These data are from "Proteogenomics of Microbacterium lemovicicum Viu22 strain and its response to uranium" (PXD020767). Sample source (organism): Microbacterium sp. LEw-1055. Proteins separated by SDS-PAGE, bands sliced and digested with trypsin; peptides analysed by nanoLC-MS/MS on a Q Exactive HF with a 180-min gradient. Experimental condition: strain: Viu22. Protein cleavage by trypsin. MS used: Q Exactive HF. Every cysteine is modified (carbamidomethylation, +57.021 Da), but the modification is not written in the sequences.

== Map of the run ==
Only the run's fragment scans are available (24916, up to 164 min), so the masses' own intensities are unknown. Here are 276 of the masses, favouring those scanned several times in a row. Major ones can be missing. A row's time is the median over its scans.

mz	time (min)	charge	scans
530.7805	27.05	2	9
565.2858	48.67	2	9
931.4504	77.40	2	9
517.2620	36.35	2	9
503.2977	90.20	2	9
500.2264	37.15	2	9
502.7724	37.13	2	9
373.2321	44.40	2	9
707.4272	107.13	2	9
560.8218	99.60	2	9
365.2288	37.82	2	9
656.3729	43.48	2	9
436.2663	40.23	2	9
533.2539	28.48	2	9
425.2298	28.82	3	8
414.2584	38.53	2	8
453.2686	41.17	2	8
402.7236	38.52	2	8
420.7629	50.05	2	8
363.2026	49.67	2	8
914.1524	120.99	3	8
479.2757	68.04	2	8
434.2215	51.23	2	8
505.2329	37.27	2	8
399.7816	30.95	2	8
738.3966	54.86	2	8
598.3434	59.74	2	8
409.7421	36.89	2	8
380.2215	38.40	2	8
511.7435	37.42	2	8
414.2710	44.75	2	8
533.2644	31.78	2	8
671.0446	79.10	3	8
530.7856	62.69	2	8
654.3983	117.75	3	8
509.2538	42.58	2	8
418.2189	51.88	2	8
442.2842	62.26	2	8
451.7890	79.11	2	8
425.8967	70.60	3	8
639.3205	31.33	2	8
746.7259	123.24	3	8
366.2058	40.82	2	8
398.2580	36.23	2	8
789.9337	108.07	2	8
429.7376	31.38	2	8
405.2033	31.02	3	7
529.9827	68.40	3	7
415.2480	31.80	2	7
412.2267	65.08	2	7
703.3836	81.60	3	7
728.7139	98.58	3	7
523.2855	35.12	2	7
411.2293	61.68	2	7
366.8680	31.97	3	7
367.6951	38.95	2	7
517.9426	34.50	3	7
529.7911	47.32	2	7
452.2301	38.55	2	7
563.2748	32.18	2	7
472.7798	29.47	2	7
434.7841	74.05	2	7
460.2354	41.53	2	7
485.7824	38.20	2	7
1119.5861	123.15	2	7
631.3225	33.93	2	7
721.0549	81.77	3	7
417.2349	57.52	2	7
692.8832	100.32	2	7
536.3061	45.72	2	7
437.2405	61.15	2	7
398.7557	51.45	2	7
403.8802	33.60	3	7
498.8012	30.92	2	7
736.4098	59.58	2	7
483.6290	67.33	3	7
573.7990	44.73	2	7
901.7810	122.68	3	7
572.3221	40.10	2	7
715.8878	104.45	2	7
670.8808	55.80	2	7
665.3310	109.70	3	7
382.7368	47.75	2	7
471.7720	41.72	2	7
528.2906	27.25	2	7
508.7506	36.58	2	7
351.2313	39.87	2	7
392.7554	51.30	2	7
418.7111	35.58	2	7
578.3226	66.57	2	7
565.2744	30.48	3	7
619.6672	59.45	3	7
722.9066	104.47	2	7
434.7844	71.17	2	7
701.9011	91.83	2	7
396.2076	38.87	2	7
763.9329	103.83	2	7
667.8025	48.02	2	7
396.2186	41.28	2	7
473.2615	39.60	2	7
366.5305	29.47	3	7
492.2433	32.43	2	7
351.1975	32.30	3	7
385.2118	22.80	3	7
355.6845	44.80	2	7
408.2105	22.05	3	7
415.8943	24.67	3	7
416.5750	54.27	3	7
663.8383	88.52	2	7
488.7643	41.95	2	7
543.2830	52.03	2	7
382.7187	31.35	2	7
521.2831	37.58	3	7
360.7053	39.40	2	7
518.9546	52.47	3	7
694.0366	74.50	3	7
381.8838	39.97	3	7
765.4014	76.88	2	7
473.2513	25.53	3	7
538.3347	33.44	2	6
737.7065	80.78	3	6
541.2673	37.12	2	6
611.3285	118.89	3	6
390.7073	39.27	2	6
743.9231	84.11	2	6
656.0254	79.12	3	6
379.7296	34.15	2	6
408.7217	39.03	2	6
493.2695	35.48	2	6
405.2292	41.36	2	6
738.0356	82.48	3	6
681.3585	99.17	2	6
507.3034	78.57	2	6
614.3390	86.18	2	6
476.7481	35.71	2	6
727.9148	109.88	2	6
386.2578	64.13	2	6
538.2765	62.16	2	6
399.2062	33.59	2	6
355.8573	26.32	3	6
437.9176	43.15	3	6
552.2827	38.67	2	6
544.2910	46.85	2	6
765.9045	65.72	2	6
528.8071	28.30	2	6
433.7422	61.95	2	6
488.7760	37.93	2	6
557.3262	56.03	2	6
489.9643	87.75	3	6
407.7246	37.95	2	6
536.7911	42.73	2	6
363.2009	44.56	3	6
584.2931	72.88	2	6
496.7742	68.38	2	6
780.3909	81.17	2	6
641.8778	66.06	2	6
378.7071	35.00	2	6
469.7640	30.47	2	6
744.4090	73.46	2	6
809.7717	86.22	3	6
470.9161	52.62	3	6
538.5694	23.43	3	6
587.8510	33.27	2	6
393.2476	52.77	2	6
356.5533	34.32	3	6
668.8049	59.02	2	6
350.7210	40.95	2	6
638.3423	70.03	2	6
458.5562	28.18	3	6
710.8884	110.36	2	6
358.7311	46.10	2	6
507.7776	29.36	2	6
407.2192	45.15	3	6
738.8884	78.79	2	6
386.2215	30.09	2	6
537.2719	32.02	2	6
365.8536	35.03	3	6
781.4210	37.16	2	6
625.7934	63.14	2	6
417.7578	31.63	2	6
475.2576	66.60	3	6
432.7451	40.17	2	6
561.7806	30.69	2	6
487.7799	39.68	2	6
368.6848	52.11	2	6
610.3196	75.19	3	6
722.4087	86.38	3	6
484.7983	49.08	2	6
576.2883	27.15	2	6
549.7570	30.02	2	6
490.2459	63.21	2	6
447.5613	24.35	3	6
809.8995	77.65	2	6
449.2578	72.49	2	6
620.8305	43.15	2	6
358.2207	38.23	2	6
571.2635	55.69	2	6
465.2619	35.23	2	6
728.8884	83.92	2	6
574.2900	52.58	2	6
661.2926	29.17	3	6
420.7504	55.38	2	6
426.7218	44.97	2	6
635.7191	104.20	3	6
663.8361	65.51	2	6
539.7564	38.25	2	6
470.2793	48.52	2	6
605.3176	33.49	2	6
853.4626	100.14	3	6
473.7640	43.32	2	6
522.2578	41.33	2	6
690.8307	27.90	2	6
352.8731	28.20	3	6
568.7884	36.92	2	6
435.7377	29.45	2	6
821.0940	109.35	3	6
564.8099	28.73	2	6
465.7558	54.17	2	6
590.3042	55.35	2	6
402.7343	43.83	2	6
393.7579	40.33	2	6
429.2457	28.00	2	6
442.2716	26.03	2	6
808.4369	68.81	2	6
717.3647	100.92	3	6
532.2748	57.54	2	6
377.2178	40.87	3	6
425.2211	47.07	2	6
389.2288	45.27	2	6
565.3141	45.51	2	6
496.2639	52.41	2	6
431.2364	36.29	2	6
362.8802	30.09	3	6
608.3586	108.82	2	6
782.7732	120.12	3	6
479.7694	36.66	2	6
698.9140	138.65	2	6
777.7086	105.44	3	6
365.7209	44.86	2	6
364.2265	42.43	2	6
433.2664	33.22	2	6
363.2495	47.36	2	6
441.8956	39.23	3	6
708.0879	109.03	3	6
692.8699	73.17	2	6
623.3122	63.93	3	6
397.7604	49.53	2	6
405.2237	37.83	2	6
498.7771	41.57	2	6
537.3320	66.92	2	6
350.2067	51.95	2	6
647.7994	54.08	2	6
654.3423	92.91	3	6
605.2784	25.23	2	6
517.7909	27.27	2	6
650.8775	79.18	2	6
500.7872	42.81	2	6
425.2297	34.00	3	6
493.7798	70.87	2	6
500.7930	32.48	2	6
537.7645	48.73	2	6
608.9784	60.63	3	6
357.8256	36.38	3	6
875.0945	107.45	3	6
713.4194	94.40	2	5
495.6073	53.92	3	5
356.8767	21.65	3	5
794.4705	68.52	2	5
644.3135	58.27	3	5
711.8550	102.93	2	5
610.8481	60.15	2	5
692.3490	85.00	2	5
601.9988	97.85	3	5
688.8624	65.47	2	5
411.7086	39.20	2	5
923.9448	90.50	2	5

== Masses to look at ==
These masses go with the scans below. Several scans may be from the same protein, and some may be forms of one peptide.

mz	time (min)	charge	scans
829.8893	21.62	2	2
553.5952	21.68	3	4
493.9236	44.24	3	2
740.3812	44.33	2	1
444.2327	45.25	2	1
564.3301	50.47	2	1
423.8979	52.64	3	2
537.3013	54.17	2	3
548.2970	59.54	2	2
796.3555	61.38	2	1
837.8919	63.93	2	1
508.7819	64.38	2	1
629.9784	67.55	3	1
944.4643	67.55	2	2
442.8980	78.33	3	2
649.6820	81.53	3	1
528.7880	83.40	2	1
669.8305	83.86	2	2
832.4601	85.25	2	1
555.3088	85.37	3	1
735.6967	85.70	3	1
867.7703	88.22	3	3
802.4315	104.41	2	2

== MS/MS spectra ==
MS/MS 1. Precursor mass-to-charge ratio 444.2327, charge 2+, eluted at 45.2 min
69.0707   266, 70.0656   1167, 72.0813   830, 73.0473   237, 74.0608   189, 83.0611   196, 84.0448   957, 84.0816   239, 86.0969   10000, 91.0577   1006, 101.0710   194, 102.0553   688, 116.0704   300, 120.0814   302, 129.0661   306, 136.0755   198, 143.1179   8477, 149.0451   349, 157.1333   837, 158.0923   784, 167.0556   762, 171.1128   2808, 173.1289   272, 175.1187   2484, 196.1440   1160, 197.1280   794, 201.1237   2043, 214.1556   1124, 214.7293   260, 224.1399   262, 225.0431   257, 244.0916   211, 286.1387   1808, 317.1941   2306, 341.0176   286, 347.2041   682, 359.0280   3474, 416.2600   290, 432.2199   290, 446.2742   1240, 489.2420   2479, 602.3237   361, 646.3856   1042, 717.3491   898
Top hit: GLDIGDAAR
Probability: 99%
Not ruled out: -
Interpreted peaks:
69.0707   266 <unknown>, 70.0656   1167 <unknown>, 72.0813   830 <unknown>, 73.0473   237 <unknown>, 74.0608   189 <unknown>, 83.0611   196 <unknown>, 84.0448   957 <unknown>, 84.0816   239 <unknown>, 86.0969   10000 <L/I immonium>, 91.0577   1006 <unknown>, 101.0710   194 <unknown>, 102.0553   688 <unknown>, 116.0704   300 <unknown>, 120.0814   302 <unknown>, 129.0661   306 <unknown>, 136.0755   198 <unknown>, 143.1179   8477 <a2>, 149.0451   349 <unknown>, 157.1333   837 <unknown>, 158.0923   784 <y1-17>, 167.0556   762 <unknown>, 171.1128   2808 <b2>, 173.1289   272 <unknown>, 175.1187   2484 <y1>, 196.1440   1160 <unknown>, 197.1280   794 <unknown>, 201.1237   2043 <unknown>, 214.1556   1124 <unknown>, 214.7293   260 <unknown>, 224.1399   262 <unknown>, 225.0431   257 <unknown>, 244.0916   211 <GDA internal>, 286.1387   1808 <b3>, 317.1941   2306 <y3>, 341.0176   286 <unknown>, 347.2041   682 <unknown>, 359.0280   3474 <unknown>, 416.2600   290 <unknown>, 432.2199   290 <y4>, 446.2742   1240 <unknown>, 489.2420   2479 <y5>, 602.3237   361 <y6>, 646.3856   1042 <unknown>, 717.3491   898 <y7>

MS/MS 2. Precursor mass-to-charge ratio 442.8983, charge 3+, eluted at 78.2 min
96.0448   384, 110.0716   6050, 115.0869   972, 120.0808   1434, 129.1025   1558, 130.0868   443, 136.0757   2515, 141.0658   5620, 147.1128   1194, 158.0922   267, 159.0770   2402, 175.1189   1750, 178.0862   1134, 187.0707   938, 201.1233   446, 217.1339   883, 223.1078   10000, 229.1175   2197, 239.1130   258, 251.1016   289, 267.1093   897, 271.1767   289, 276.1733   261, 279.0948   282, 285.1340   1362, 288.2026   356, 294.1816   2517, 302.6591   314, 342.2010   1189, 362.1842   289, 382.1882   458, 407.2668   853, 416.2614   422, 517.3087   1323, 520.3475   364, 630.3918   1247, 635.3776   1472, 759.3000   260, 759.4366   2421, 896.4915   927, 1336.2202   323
Top hit: ADPFHELTQLR
Probability: 99%
Not ruled out: -
Interpreted peaks:
96.0448   384 <unknown>, 110.0716   6050 <H immonium>, 115.0869   972 <unknown>, 120.0808   1434 <F immonium>, 129.1025   1558 <unknown>, 130.0868   443 <unknown>, 136.0757   2515 <unknown>, 141.0658   5620 <unknown>, 147.1128   1194 <unknown>, 158.0922   267 <y1-17>, 159.0770   2402 <a2>, 175.1189   1750 <y1>, 178.0862   1134 <unknown>, 187.0707   938 <b2>, 201.1233   446 <unknown>, 217.1339   883 <unknown>, 223.1078   10000 <unknown>, 229.1175   2197 <unknown>, 239.1130   258 <unknown>, 251.1016   289 <unknown>, 267.1093   897 <unknown>, 271.1767   289 <y2-17>, 276.1733   261 <unknown>, 279.0948   282 <unknown>, 285.1340   1362 <unknown>, 288.2026   356 <y2>, 294.1816   2517 <unknown>, 302.6591   314 <unknown>, 342.2010   1189 <unknown>, 362.1842   289 <unknown>, 382.1882   458 <PFH internal>, 407.2668   853 <unknown>, 416.2614   422 <y3>, 517.3087   1323 <y4>, 520.3475   364 <unknown>, 630.3918   1247 <y5>, 635.3776   1472 <unknown>, 759.3000   260 <unknown>, 759.4366   2421 <y6>, 896.4915   927 <y7>, 1336.2202   323 <unknown>

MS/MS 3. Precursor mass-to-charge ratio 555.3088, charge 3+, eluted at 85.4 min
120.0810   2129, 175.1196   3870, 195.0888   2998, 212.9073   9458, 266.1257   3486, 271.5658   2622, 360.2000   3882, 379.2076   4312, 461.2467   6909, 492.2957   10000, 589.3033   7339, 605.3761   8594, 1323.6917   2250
Top hit: HGALLIIDEIQTGAGR
Probability: 99%
Not ruled out: -
Interpreted peaks:
120.0810   2129 <unknown>, 175.1196   3870 <y1>, 195.0888   2998 <b2>, 212.9073   9458 <unknown>, 266.1257   3486 <b3>, 271.5658   2622 <unknown>, 360.2000   3882 <y4>, 379.2076   4312 <b4>, 461.2467   6909 <y5>, 492.2957   10000 <b5>, 589.3033   7339 <y6>, 605.3761   8594 <b6>, 1323.6917   2250 <unknown>

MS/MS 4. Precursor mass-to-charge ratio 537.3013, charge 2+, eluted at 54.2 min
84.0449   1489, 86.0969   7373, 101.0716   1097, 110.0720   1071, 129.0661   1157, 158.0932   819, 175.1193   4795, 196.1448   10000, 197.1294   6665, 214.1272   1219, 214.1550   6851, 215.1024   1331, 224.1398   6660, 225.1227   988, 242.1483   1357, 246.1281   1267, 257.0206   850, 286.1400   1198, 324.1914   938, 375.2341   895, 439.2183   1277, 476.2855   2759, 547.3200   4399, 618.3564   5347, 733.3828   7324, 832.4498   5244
Top hit: QLVDAATSLR
Probability: 99%
Not ruled out: -
Interpreted peaks:
84.0449   1489 <Q-17 immonium>, 86.0969   7373 <L/I immonium>, 101.0716   1097 <a1>, 110.0720   1071 <unknown>, 129.0661   1157 <unknown>, 158.0932   819 <y1-17>, 175.1193   4795 <y1>, 196.1448   10000 <unknown>, 197.1294   6665 <unknown>, 214.1272   1219 <unknown>, 214.1550   6851 <a2>, 215.1024   1331 <VD internal>, 224.1398   6660 <b2-18>, 225.1227   988 <b2-17>, 242.1483   1357 <b2>, 246.1281   1267 <unknown>, 257.0206   850 <unknown>, 286.1400   1198 <VDA internal>, 324.1914   938 <b3-17>, 375.2341   895 <y3>, 439.2183   1277 <b4-17>, 476.2855   2759 <y4>, 547.3200   4399 <y5>, 618.3564   5347 <y6>, 733.3828   7324 <y7>, 832.4498   5244 <y8>

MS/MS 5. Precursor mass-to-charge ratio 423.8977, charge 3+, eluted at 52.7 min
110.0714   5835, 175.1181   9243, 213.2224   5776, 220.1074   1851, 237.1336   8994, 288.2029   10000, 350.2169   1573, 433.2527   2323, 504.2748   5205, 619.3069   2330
Top hit: VHLTLSDSEIR
Probability: 99%
Not ruled out: -
Interpreted peaks:
110.0714   5835 <H immonium>, 175.1181   9243 <y1>, 213.2224   5776 <unknown>, 220.1074   1851 <unknown>, 237.1336   8994 <b2>, 288.2029   10000 <y2>, 350.2169   1573 <b3>, 433.2527   2323 <b4-18>, 504.2748   5205 <y4>, 619.3069   2330 <y5>

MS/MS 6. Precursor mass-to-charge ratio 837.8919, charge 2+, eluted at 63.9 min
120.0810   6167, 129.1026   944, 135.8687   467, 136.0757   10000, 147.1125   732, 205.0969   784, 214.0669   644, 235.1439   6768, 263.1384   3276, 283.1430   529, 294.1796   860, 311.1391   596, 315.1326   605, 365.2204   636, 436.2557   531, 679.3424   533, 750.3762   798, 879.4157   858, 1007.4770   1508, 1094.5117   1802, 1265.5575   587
Top hit: VYFGNSGAEANEAAFK
Probability: 99%
Not ruled out: -
Interpreted peaks:
120.0810   6167 <F immonium>, 129.1026   944 <y1-18>, 135.8687   467 <unknown>, 136.0757   10000 <Y immonium>, 147.1125   732 <y1>, 205.0969   784 <FG internal>, 214.0669   644 <unknown>, 235.1439   6768 <a2>, 263.1384   3276 <b2>, 283.1430   529 <YF-28 internal>, 294.1796   860 <y2>, 311.1391   596 <YF internal>, 315.1326   605 <unknown>, 365.2204   636 <y3>, 436.2557   531 <y4>, 679.3424   533 <y6>, 750.3762   798 <y7>, 879.4157   858 <y8>, 1007.4770   1508 <y10>, 1094.5117   1802 <y11>, 1265.5575   587 <y13>

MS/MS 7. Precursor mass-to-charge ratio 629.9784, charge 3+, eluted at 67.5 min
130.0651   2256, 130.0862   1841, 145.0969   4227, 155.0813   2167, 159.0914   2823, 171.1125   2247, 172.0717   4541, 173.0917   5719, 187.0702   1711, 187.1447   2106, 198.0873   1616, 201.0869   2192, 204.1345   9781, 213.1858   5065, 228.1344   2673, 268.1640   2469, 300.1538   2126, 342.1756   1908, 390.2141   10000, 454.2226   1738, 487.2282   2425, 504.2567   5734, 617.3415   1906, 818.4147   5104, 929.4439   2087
Top hit: ATIGEVGNAEQSNINWGK
Probability: 90%
Not ruled out: -
Interpreted peaks:
130.0651   2256 <unknown>, 130.0862   1841 <y1-17>, 145.0969   4227 <a2>, 155.0813   2167 <b2-18>, 159.0914   2823 <W immonium>, 171.1125   2247 <IG internal>, 172.0717   4541 <GN internal>, 173.0917   5719 <b2>, 187.0702   1711 <GE internal>, 187.1447   2106 <unknown>, 198.0873   1616 <unknown>, 201.0869   2192 <AE internal>, 204.1345   9781 <y2>, 213.1858   5065 <unknown>, 228.1344   2673 <NI internal>, 268.1640   2469 <b3-18>, 300.1538   2126 <IGE internal>, 342.1756   1908 <NIN internal>, 390.2141   10000 <y3>, 454.2226   1738 <unknown>, 487.2282   2425 <y4-17>, 504.2567   5734 <y4>, 617.3415   1906 <y5>, 818.4147   5104 <y7>, 929.4439   2087 <y8-17>

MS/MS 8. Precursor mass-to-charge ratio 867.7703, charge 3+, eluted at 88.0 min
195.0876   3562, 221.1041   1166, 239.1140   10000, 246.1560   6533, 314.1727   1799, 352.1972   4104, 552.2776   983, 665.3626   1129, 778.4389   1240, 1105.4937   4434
Top hit: THIAEILKQEGYISEWNVEDAR
Probability: 90%
Not ruled out: -
Interpreted peaks:
195.0876   3562 <unknown>, 221.1041   1166 <b2-18>, 239.1140   10000 <b2>, 246.1560   6533 <y2>, 314.1727   1799 <IAE internal>, 352.1972   4104 <b3>, 552.2776   983 <b5>, 665.3626   1129 <b6>, 778.4389   1240 <b7>, 1105.4937   4434 <y9>

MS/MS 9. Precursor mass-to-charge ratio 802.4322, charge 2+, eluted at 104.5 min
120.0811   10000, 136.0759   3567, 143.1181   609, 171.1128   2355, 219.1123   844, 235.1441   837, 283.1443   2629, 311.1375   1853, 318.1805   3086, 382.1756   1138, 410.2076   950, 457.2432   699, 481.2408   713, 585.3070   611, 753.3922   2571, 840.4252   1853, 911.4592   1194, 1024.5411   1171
Top hit: VAFYVIASPAGAYFK
Probability: 99%
Not ruled out: -
Interpreted peaks:
120.0811   10000 <F immonium>, 136.0759   3567 <Y immonium>, 143.1181   609 <a2>, 171.1128   2355 <b2>, 219.1123   844 <AF internal>, 235.1441   837 <unknown>, 283.1443   2629 <FY-28 internal>, 311.1375   1853 <FY internal>, 318.1805   3086 <b3>, 382.1756   1138 <AFY internal>, 410.2076   950 <FYV internal>, 457.2432   699 <y3>, 481.2408   713 <b4>, 585.3070   611 <y5>, 753.3922   2571 <y7>, 840.4252   1853 <y8>, 911.4592   1194 <y9>, 1024.5411   1171 <y10>

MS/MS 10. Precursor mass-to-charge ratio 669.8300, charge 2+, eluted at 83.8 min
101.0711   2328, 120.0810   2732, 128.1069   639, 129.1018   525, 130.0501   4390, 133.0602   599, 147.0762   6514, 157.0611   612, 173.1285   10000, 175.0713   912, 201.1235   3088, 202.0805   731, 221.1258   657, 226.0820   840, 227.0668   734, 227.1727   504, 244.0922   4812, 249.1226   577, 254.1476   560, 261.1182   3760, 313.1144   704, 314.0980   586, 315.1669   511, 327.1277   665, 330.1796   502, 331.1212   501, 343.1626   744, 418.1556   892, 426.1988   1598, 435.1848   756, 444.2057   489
Top hit: TVGDAVTFISSNQ
Probability: 90%
Not ruled out: -
Interpreted peaks:
101.0711   2328 <Q immonium>, 120.0810   2732 <F immonium>, 128.1069   639 <unknown>, 129.1018   525 <unknown>, 130.0501   4390 <y1-17>, 133.0602   599 <unknown>, 147.0762   6514 <y1>, 157.0611   612 <SS-18 internal>, 173.1285   10000 <a2>, 175.0713   912 <SS internal>, 201.1235   3088 <b2>, 202.0805   731 <SN internal>, 221.1258   657 <unknown>, 226.0820   840 <unknown>, 227.0668   734 <unknown>, 227.1727   504 <unknown>, 244.0922   4812 <y2-17>, 249.1226   577 <TF internal>, 254.1476   560 <unknown>, 261.1182   3760 <y2>, 313.1144   704 <unknown>, 314.0980   586 <unknown>, 315.1669   511 <unknown>, 327.1277   665 <unknown>, 330.1796   502 <unknown>, 331.1212   501 <y3-17>, 343.1626   744 <VGDA internal>, 418.1556   892 <y4-17>, 426.1988   1598 <b5-18>, 435.1848   756 <y4>, 444.2057   489 <b5>

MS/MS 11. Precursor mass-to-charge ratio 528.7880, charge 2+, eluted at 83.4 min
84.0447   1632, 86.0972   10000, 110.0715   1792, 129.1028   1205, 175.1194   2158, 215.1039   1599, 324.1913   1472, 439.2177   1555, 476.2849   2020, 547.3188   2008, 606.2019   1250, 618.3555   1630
Compared with scan 4, this peptide measures about 17.03 Da lighter. Recurring here: that scan's y1, y4, y5 and y6.
Top hit: [Gln->pyro-Glu]-QLVDAATSLR
Probability: 99%
Not ruled out: -
Interpreted peaks:
84.0447   1632 <a1>, 86.0972   10000 <L/I immonium>, 110.0715   1792 <unknown>, 129.1028   1205 <unknown>, 175.1194   2158 <y1>, 215.1039   1599 <VD internal>, 324.1913   1472 <b3>, 439.2177   1555 <b4>, 476.2849   2020 <y4>, 547.3188   2008 <y5>, 606.2019   1250 <unknown>, 618.3555   1630 <y6>

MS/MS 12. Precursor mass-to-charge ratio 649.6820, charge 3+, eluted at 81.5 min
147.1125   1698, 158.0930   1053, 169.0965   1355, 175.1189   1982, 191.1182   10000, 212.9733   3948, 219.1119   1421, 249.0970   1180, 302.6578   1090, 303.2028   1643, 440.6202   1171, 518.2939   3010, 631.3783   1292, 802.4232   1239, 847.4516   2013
Top hit: AFGAIRDAINATDLSQGVK
Probability: 90%
Not ruled out: -
Interpreted peaks:
147.1125   1698 <y1>, 158.0930   1053 <unknown>, 169.0965   1355 <unknown>, 175.1189   1982 <unknown>, 191.1182   10000 <a2>, 212.9733   3948 <unknown>, 219.1119   1421 <b2>, 249.0970   1180 <unknown>, 302.6578   1090 <unknown>, 303.2028   1643 <y3>, 440.6202   1171 <unknown>, 518.2939   3010 <y5>, 631.3783   1292 <y6>, 802.4232   1239 <b8>, 847.4516   2013 <y8>

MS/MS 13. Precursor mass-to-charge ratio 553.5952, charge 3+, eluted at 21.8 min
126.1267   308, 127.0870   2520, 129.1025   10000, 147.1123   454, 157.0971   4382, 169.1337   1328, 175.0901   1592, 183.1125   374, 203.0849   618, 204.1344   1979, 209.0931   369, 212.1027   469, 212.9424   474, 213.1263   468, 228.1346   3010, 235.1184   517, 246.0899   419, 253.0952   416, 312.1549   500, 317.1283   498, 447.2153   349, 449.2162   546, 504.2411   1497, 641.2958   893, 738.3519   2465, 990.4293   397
Top hit: GVAMNPVDHPHGGGEGK
Probability: 99%
Not ruled out: -
Interpreted peaks:
126.1267   308 <unknown>, 127.0870   2520 <unknown>, 129.1025   10000 <a2>, 147.1123   454 <y1>, 157.0971   4382 <b2>, 169.1337   1328 <unknown>, 175.0901   1592 <AM-28 internal>, 183.1125   374 <unknown>, 203.0849   618 <AM internal>, 204.1344   1979 <y2>, 209.0931   369 <unknown>, 212.1027   469 <NP internal>, 212.9424   474 <unknown>, 213.1263   468 <unknown>, 228.1346   3010 <b3>, 235.1184   517 <HP internal>, 246.0899   419 <MN internal>, 253.0952   416 <DH internal>, 312.1549   500 <PVD internal>, 317.1283   498 <AMN internal>, 447.2153   349 <y5>, 449.2162   546 <PVDH internal>, 504.2411   1497 <y6>, 641.2958   893 <y7>, 738.3519   2465 <y8>, 990.4293   397 <y10>

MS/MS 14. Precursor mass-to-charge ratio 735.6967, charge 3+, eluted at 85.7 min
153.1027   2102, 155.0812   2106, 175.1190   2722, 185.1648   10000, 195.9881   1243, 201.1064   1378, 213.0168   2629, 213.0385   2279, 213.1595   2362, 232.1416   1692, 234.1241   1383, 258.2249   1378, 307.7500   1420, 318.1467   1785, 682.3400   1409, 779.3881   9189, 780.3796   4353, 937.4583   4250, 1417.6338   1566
Top hit: VLNFDKAPGYYGTPMQFTR
Probability: 90%
Not ruled out: -
Interpreted peaks:
153.1027   2102 <unknown>, 155.0812   2106 <PG internal>, 175.1190   2722 <y1>, 185.1648   10000 <a2>, 195.9881   1243 <unknown>, 201.1064   1378 <unknown>, 213.0168   2629 <unknown>, 213.0385   2279 <unknown>, 213.1595   2362 <b2>, 232.1416   1692 <unknown>, 234.1241   1383 <unknown>, 258.2249   1378 <unknown>, 307.7500   1420 <unknown>, 318.1467   1785 <PGY internal>, 682.3400   1409 <y5>, 779.3881   9189 <y6>, 780.3796   4353 <unknown>, 937.4583   4250 <y8>, 1417.6338   1566 <unknown>

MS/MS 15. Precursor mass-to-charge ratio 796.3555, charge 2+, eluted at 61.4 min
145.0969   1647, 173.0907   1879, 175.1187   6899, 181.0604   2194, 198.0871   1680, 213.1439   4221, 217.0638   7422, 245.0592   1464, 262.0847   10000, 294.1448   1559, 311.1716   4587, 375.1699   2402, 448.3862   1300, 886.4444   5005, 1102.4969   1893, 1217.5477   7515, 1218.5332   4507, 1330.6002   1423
Top hit: M[Oxidation]NIDTDTQYAFTR
Probability: 90%
Not ruled out: -
Interpreted peaks:
145.0969   1647 <unknown>, 173.0907   1879 <unknown>, 175.1187   6899 <y1>, 181.0604   2194 <unknown>, 198.0871   1680 <b2-64>, 213.1439   4221 <unknown>, 217.0638   7422 <unknown>, 245.0592   1464 <b2-17>, 262.0847   10000 <b2>, 294.1448   1559 <unknown>, 311.1716   4587 <b3-64>, 375.1699   2402 <b3>, 448.3862   1300 <unknown>, 886.4444   5005 <y7>, 1102.4969   1893 <y9>, 1217.5477   7515 <y10>, 1218.5332   4507 <unknown>, 1330.6002   1423 <unknown>

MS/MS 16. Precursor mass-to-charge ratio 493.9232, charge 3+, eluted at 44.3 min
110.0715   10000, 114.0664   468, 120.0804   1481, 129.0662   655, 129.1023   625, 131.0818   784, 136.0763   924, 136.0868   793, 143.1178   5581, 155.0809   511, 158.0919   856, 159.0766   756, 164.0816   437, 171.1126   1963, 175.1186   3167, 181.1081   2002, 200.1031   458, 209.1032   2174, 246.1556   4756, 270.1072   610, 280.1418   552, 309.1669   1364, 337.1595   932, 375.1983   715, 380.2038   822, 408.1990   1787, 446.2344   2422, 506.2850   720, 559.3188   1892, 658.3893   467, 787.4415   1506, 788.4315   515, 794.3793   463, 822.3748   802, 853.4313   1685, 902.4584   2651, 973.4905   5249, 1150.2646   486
Top hit: VAGAAHADEVLAEAR
Probability: 99%
Not ruled out: -
Interpreted peaks:
110.0715   10000 <H immonium>, 114.0664   468 <unknown>, 120.0804   1481 <unknown>, 129.0662   655 <AG internal>, 129.1023   625 <unknown>, 131.0818   784 <unknown>, 136.0763   924 <unknown>, 136.0868   793 <unknown>, 143.1178   5581 <a2>, 155.0809   511 <unknown>, 158.0919   856 <y1-17>, 159.0766   756 <unknown>, 164.0816   437 <unknown>, 171.1126   1963 <b2>, 175.1186   3167 <y1>, 181.1081   2002 <AH-28 internal>, 200.1031   458 <AGA internal>, 209.1032   2174 <AH internal>, 246.1556   4756 <y2>, 270.1072   610 <unknown>, 280.1418   552 <AAH internal>, 309.1669   1364 <unknown>, 337.1595   932 <GAAH internal>, 375.1983   715 <y3>, 380.2038   822 <unknown>, 408.1990   1787 <unknown>, 446.2344   2422 <y4>, 506.2850   720 <unknown>, 559.3188   1892 <y5>, 658.3893   467 <y6>, 787.4415   1506 <unknown>, 788.4315   515 <unknown>, 794.3793   463 <a9>, 822.3748   802 <b9>, 853.4313   1685 <unknown>, 902.4584   2651 <y8>, 973.4905   5249 <y9>, 1150.2646   486 <unknown>

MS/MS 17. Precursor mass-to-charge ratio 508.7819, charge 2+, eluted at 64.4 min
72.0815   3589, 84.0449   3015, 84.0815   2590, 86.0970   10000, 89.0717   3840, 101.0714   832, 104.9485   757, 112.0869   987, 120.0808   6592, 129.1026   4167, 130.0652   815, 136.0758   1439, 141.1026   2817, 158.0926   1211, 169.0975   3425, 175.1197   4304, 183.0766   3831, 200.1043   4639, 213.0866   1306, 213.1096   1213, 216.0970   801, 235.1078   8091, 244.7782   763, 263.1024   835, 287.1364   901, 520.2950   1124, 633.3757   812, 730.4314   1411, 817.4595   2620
Top hit: AQSPLTLMR
Probability: 99%
Not ruled out: -
Interpreted peaks:
72.0815   3589 <unknown>, 84.0449   3015 <Q-17 immonium>, 84.0815   2590 <unknown>, 86.0970   10000 <L/I immonium>, 89.0717   3840 <unknown>, 101.0714   832 <Q immonium>, 104.9485   757 <unknown>, 112.0869   987 <R-17 immonium>, 120.0808   6592 <unknown>, 129.1026   4167 <unknown>, 130.0652   815 <unknown>, 136.0758   1439 <unknown>, 141.1026   2817 <unknown>, 158.0926   1211 <y1-17>, 169.0975   3425 <unknown>, 175.1197   4304 <y1>, 183.0766   3831 <b2-17>, 200.1043   4639 <b2>, 213.0866   1306 <unknown>, 213.1096   1213 <unknown>, 216.0970   801 <unknown>, 235.1078   8091 <unknown>, 244.7782   763 <unknown>, 263.1024   835 <unknown>, 287.1364   901 <b3>, 520.2950   1124 <y4>, 633.3757   812 <y5>, 730.4314   1411 <y6>, 817.4595   2620 <y7>

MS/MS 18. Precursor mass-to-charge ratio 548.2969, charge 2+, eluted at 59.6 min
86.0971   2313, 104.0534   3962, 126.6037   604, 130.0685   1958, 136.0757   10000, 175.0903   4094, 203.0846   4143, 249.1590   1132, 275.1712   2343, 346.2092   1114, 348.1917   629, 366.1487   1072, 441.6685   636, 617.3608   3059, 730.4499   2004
Top hit: MAYLATVAGAK
Probability: 99%
Not ruled out: -
Interpreted peaks:
86.0971   2313 <L/I immonium>, 104.0534   3962 <M immonium>, 126.6037   604 <unknown>, 130.0685   1958 <unknown>, 136.0757   10000 <Y immonium>, 175.0903   4094 <a2>, 203.0846   4143 <b2>, 249.1590   1132 <unknown>, 275.1712   2343 <y3>, 346.2092   1114 <y4>, 348.1917   629 <AYL internal>, 366.1487   1072 <b3>, 441.6685   636 <unknown>, 617.3608   3059 <y7>, 730.4499   2004 <y8>

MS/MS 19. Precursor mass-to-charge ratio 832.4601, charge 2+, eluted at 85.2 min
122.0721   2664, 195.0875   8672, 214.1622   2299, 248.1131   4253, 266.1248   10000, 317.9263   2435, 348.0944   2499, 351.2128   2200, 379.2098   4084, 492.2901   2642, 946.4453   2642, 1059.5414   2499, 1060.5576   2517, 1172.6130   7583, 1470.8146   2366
The same neutral mass as scan 3, at another charge and at about the same time. Shared peaks include scan 3's b2, b3, b4 and b5.
Top hit: HGALLIIDEIQTGAGR
Probability: 90%
Not ruled out: -
Interpreted peaks:
122.0721   2664 <unknown>, 195.0875   8672 <b2>, 214.1622   2299 <unknown>, 248.1131   4253 <b3-18>, 266.1248   10000 <b3>, 317.9263   2435 <unknown>, 348.0944   2499 <unknown>, 351.2128   2200 <a4>, 379.2098   4084 <b4>, 492.2901   2642 <b5>, 946.4453   2642 <y9>, 1059.5414   2499 <y10>, 1060.5576   2517 <unknown>, 1172.6130   7583 <y11>, 1470.8146   2366 <unknown>

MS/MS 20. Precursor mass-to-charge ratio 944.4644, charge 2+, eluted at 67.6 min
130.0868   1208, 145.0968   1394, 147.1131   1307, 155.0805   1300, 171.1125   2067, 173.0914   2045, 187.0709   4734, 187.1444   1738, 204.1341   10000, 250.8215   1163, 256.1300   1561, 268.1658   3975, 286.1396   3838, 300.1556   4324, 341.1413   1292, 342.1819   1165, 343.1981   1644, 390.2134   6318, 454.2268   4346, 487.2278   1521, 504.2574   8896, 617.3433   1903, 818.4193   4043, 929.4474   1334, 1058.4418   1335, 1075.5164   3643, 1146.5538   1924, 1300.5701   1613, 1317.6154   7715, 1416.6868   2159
Same neutral mass as scan 7, in a different charge state and at about the same time. Recurring here: that scan's b2, y2, y3, y4, y5 and y7.
Top hit: ATIGEVGNAEQSNINWGK
Probability: 99%
Not ruled out: -
Interpreted peaks:
130.0868   1208 <y1-17>, 145.0968   1394 <a2>, 147.1131   1307 <y1>, 155.0805   1300 <b2-18>, 171.1125   2067 <IG internal>, 173.0914   2045 <b2>, 187.0709   4734 <GE internal>, 187.1444   1738 <unknown>, 204.1341   10000 <y2>, 250.8215   1163 <unknown>, 256.1300   1561 <unknown>, 268.1658   3975 <b3-18>, 286.1396   3838 <GEV internal>, 300.1556   4324 <IGE internal>, 341.1413   1292 <unknown>, 342.1819   1165 <unknown>, 343.1981   1644 <b4>, 390.2134   6318 <y3>, 454.2268   4346 <b5-18>, 487.2278   1521 <y4-17>, 504.2574   8896 <y4>, 617.3433   1903 <y5>, 818.4193   4043 <y7>, 929.4474   1334 <y8-17>, 1058.4418   1335 <unknown>, 1075.5164   3643 <y9>, 1146.5538   1924 <y10>, 1300.5701   1613 <unknown>, 1317.6154   7715 <y12>, 1416.6868   2159 <y13>

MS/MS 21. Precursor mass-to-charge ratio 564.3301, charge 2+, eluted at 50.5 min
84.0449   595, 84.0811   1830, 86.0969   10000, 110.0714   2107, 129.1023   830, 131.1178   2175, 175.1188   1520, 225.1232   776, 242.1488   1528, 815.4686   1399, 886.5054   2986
Top hit: IQASAQLQLR
Probability: 90%
Not ruled out: -
Interpreted peaks:
84.0449   595 <Q-17 immonium>, 84.0811   1830 <unknown>, 86.0969   10000 <L/I immonium>, 110.0714   2107 <unknown>, 129.1023   830 <unknown>, 131.1178   2175 <unknown>, 175.1188   1520 <y1>, 225.1232   776 <b2-17>, 242.1488   1528 <b2>, 815.4686   1399 <y7>, 886.5054   2986 <y8>

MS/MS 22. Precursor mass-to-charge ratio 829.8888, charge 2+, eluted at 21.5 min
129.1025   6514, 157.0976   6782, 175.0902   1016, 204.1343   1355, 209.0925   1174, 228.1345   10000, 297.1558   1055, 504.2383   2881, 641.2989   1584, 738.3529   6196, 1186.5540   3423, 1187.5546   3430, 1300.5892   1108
The same neutral mass as scan 13, at another charge and at about the same time. The peaks in common include scan 13's b2, b3, y2, y6, y7 and y8.
Top hit: GVAMNPVDHPHGGGEGK
Probability: 99%
Not ruled out: -
Interpreted peaks:
129.1025   6514 <a2>, 157.0976   6782 <b2>, 175.0902   1016 <unknown>, 204.1343   1355 <y2>, 209.0925   1174 <unknown>, 228.1345   10000 <b3>, 297.1558   1055 <unknown>, 504.2383   2881 <y6>, 641.2989   1584 <y7>, 738.3529   6196 <y8>, 1186.5540   3423 <y12>, 1187.5546   3430 <y12 M+1>, 1300.5892   1108 <y13>

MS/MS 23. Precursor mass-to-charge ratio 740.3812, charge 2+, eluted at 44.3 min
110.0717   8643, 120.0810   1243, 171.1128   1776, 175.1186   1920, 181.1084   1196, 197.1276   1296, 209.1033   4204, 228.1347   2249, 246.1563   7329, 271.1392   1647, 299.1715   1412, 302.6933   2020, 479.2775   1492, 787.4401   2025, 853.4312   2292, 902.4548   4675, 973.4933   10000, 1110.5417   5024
Same neutral mass as scan 16, in a different charge state and at about the same time. Recurring here: that scan's b2, y1, y2, y8 and y9.
Top hit: VAGAAHADEVLAEAR
Probability: 99%
Not ruled out: -
Interpreted peaks:
110.0717   8643 <H immonium>, 120.0810   1243 <unknown>, 171.1128   1776 <b2>, 175.1186   1920 <y1>, 181.1084   1196 <AH-28 internal>, 197.1276   1296 <unknown>, 209.1033   4204 <AH internal>, 228.1347   2249 <b3>, 246.1563   7329 <y2>, 271.1392   1647 <AGAA internal>, 299.1715   1412 <b4>, 302.6933   2020 <unknown>, 479.2775   1492 <unknown>, 787.4401   2025 <y7>, 853.4312   2292 <unknown>, 902.4548   4675 <y8>, 973.4933   10000 <y9>, 1110.5417   5024 <y10>

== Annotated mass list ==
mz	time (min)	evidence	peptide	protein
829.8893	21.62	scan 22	GVAMNPVDHPHGGGEGK	rplB
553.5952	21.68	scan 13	GVAMNPVDHPHGGGEGK	rplB
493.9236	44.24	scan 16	VAGAAHADEVLAEAR	-
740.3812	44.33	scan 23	VAGAAHADEVLAEAR	-
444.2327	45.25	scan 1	GLDIGDAAR	-
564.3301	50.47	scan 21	IQASAQLQLR	-
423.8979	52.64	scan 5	VHLTLSDSEIR	-
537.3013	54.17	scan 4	QLVDAATSLR	-
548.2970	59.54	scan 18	MAYLATVAGAK	-
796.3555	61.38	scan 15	M[Oxidation]NIDTDTQYAFTR	Fructose-bisphosphate aldolase (A0A2T7VZ65)
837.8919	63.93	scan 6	VYFGNSGAEANEAAFK	argD
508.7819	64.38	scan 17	AQSPLTLMR	-
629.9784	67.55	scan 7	ATIGEVGNAEQSNINWGK	rplB
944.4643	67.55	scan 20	ATIGEVGNAEQSNINWGK	rplB
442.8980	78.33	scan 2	ADPFHELTQLR	-
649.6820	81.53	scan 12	AFGAIRDAINATDLSQGVK	-
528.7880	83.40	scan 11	[Gln->pyro-Glu]-QLVDAATSLR	-
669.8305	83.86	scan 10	TVGDAVTFISSNQ	-
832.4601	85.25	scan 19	HGALLIIDEIQTGAGR	argD
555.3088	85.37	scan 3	HGALLIIDEIQTGAGR	argD
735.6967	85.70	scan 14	VLNFDKAPGYYGTPMQFTR	-
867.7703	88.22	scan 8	THIAEILKQEGYISEWNVEDAR	-
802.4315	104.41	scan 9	VAFYVIASPAGAYFK	-

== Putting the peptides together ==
- Scans 3, 6 and 19: 2 peptides of Acetylornithine aminotransferase (argD, A0A147F1T5, Microbacterium testaceum). These scans cover residues 103-118 and 216-231 of its 406 residues.
- Scans 7, 13, 20 and 22: 2 peptides of Large ribosomal subunit protein uL2 (rplB, A0A147F533, Microbacterium testaceum). These scans cover residues 191-208 and 223-239 of its 279 residues.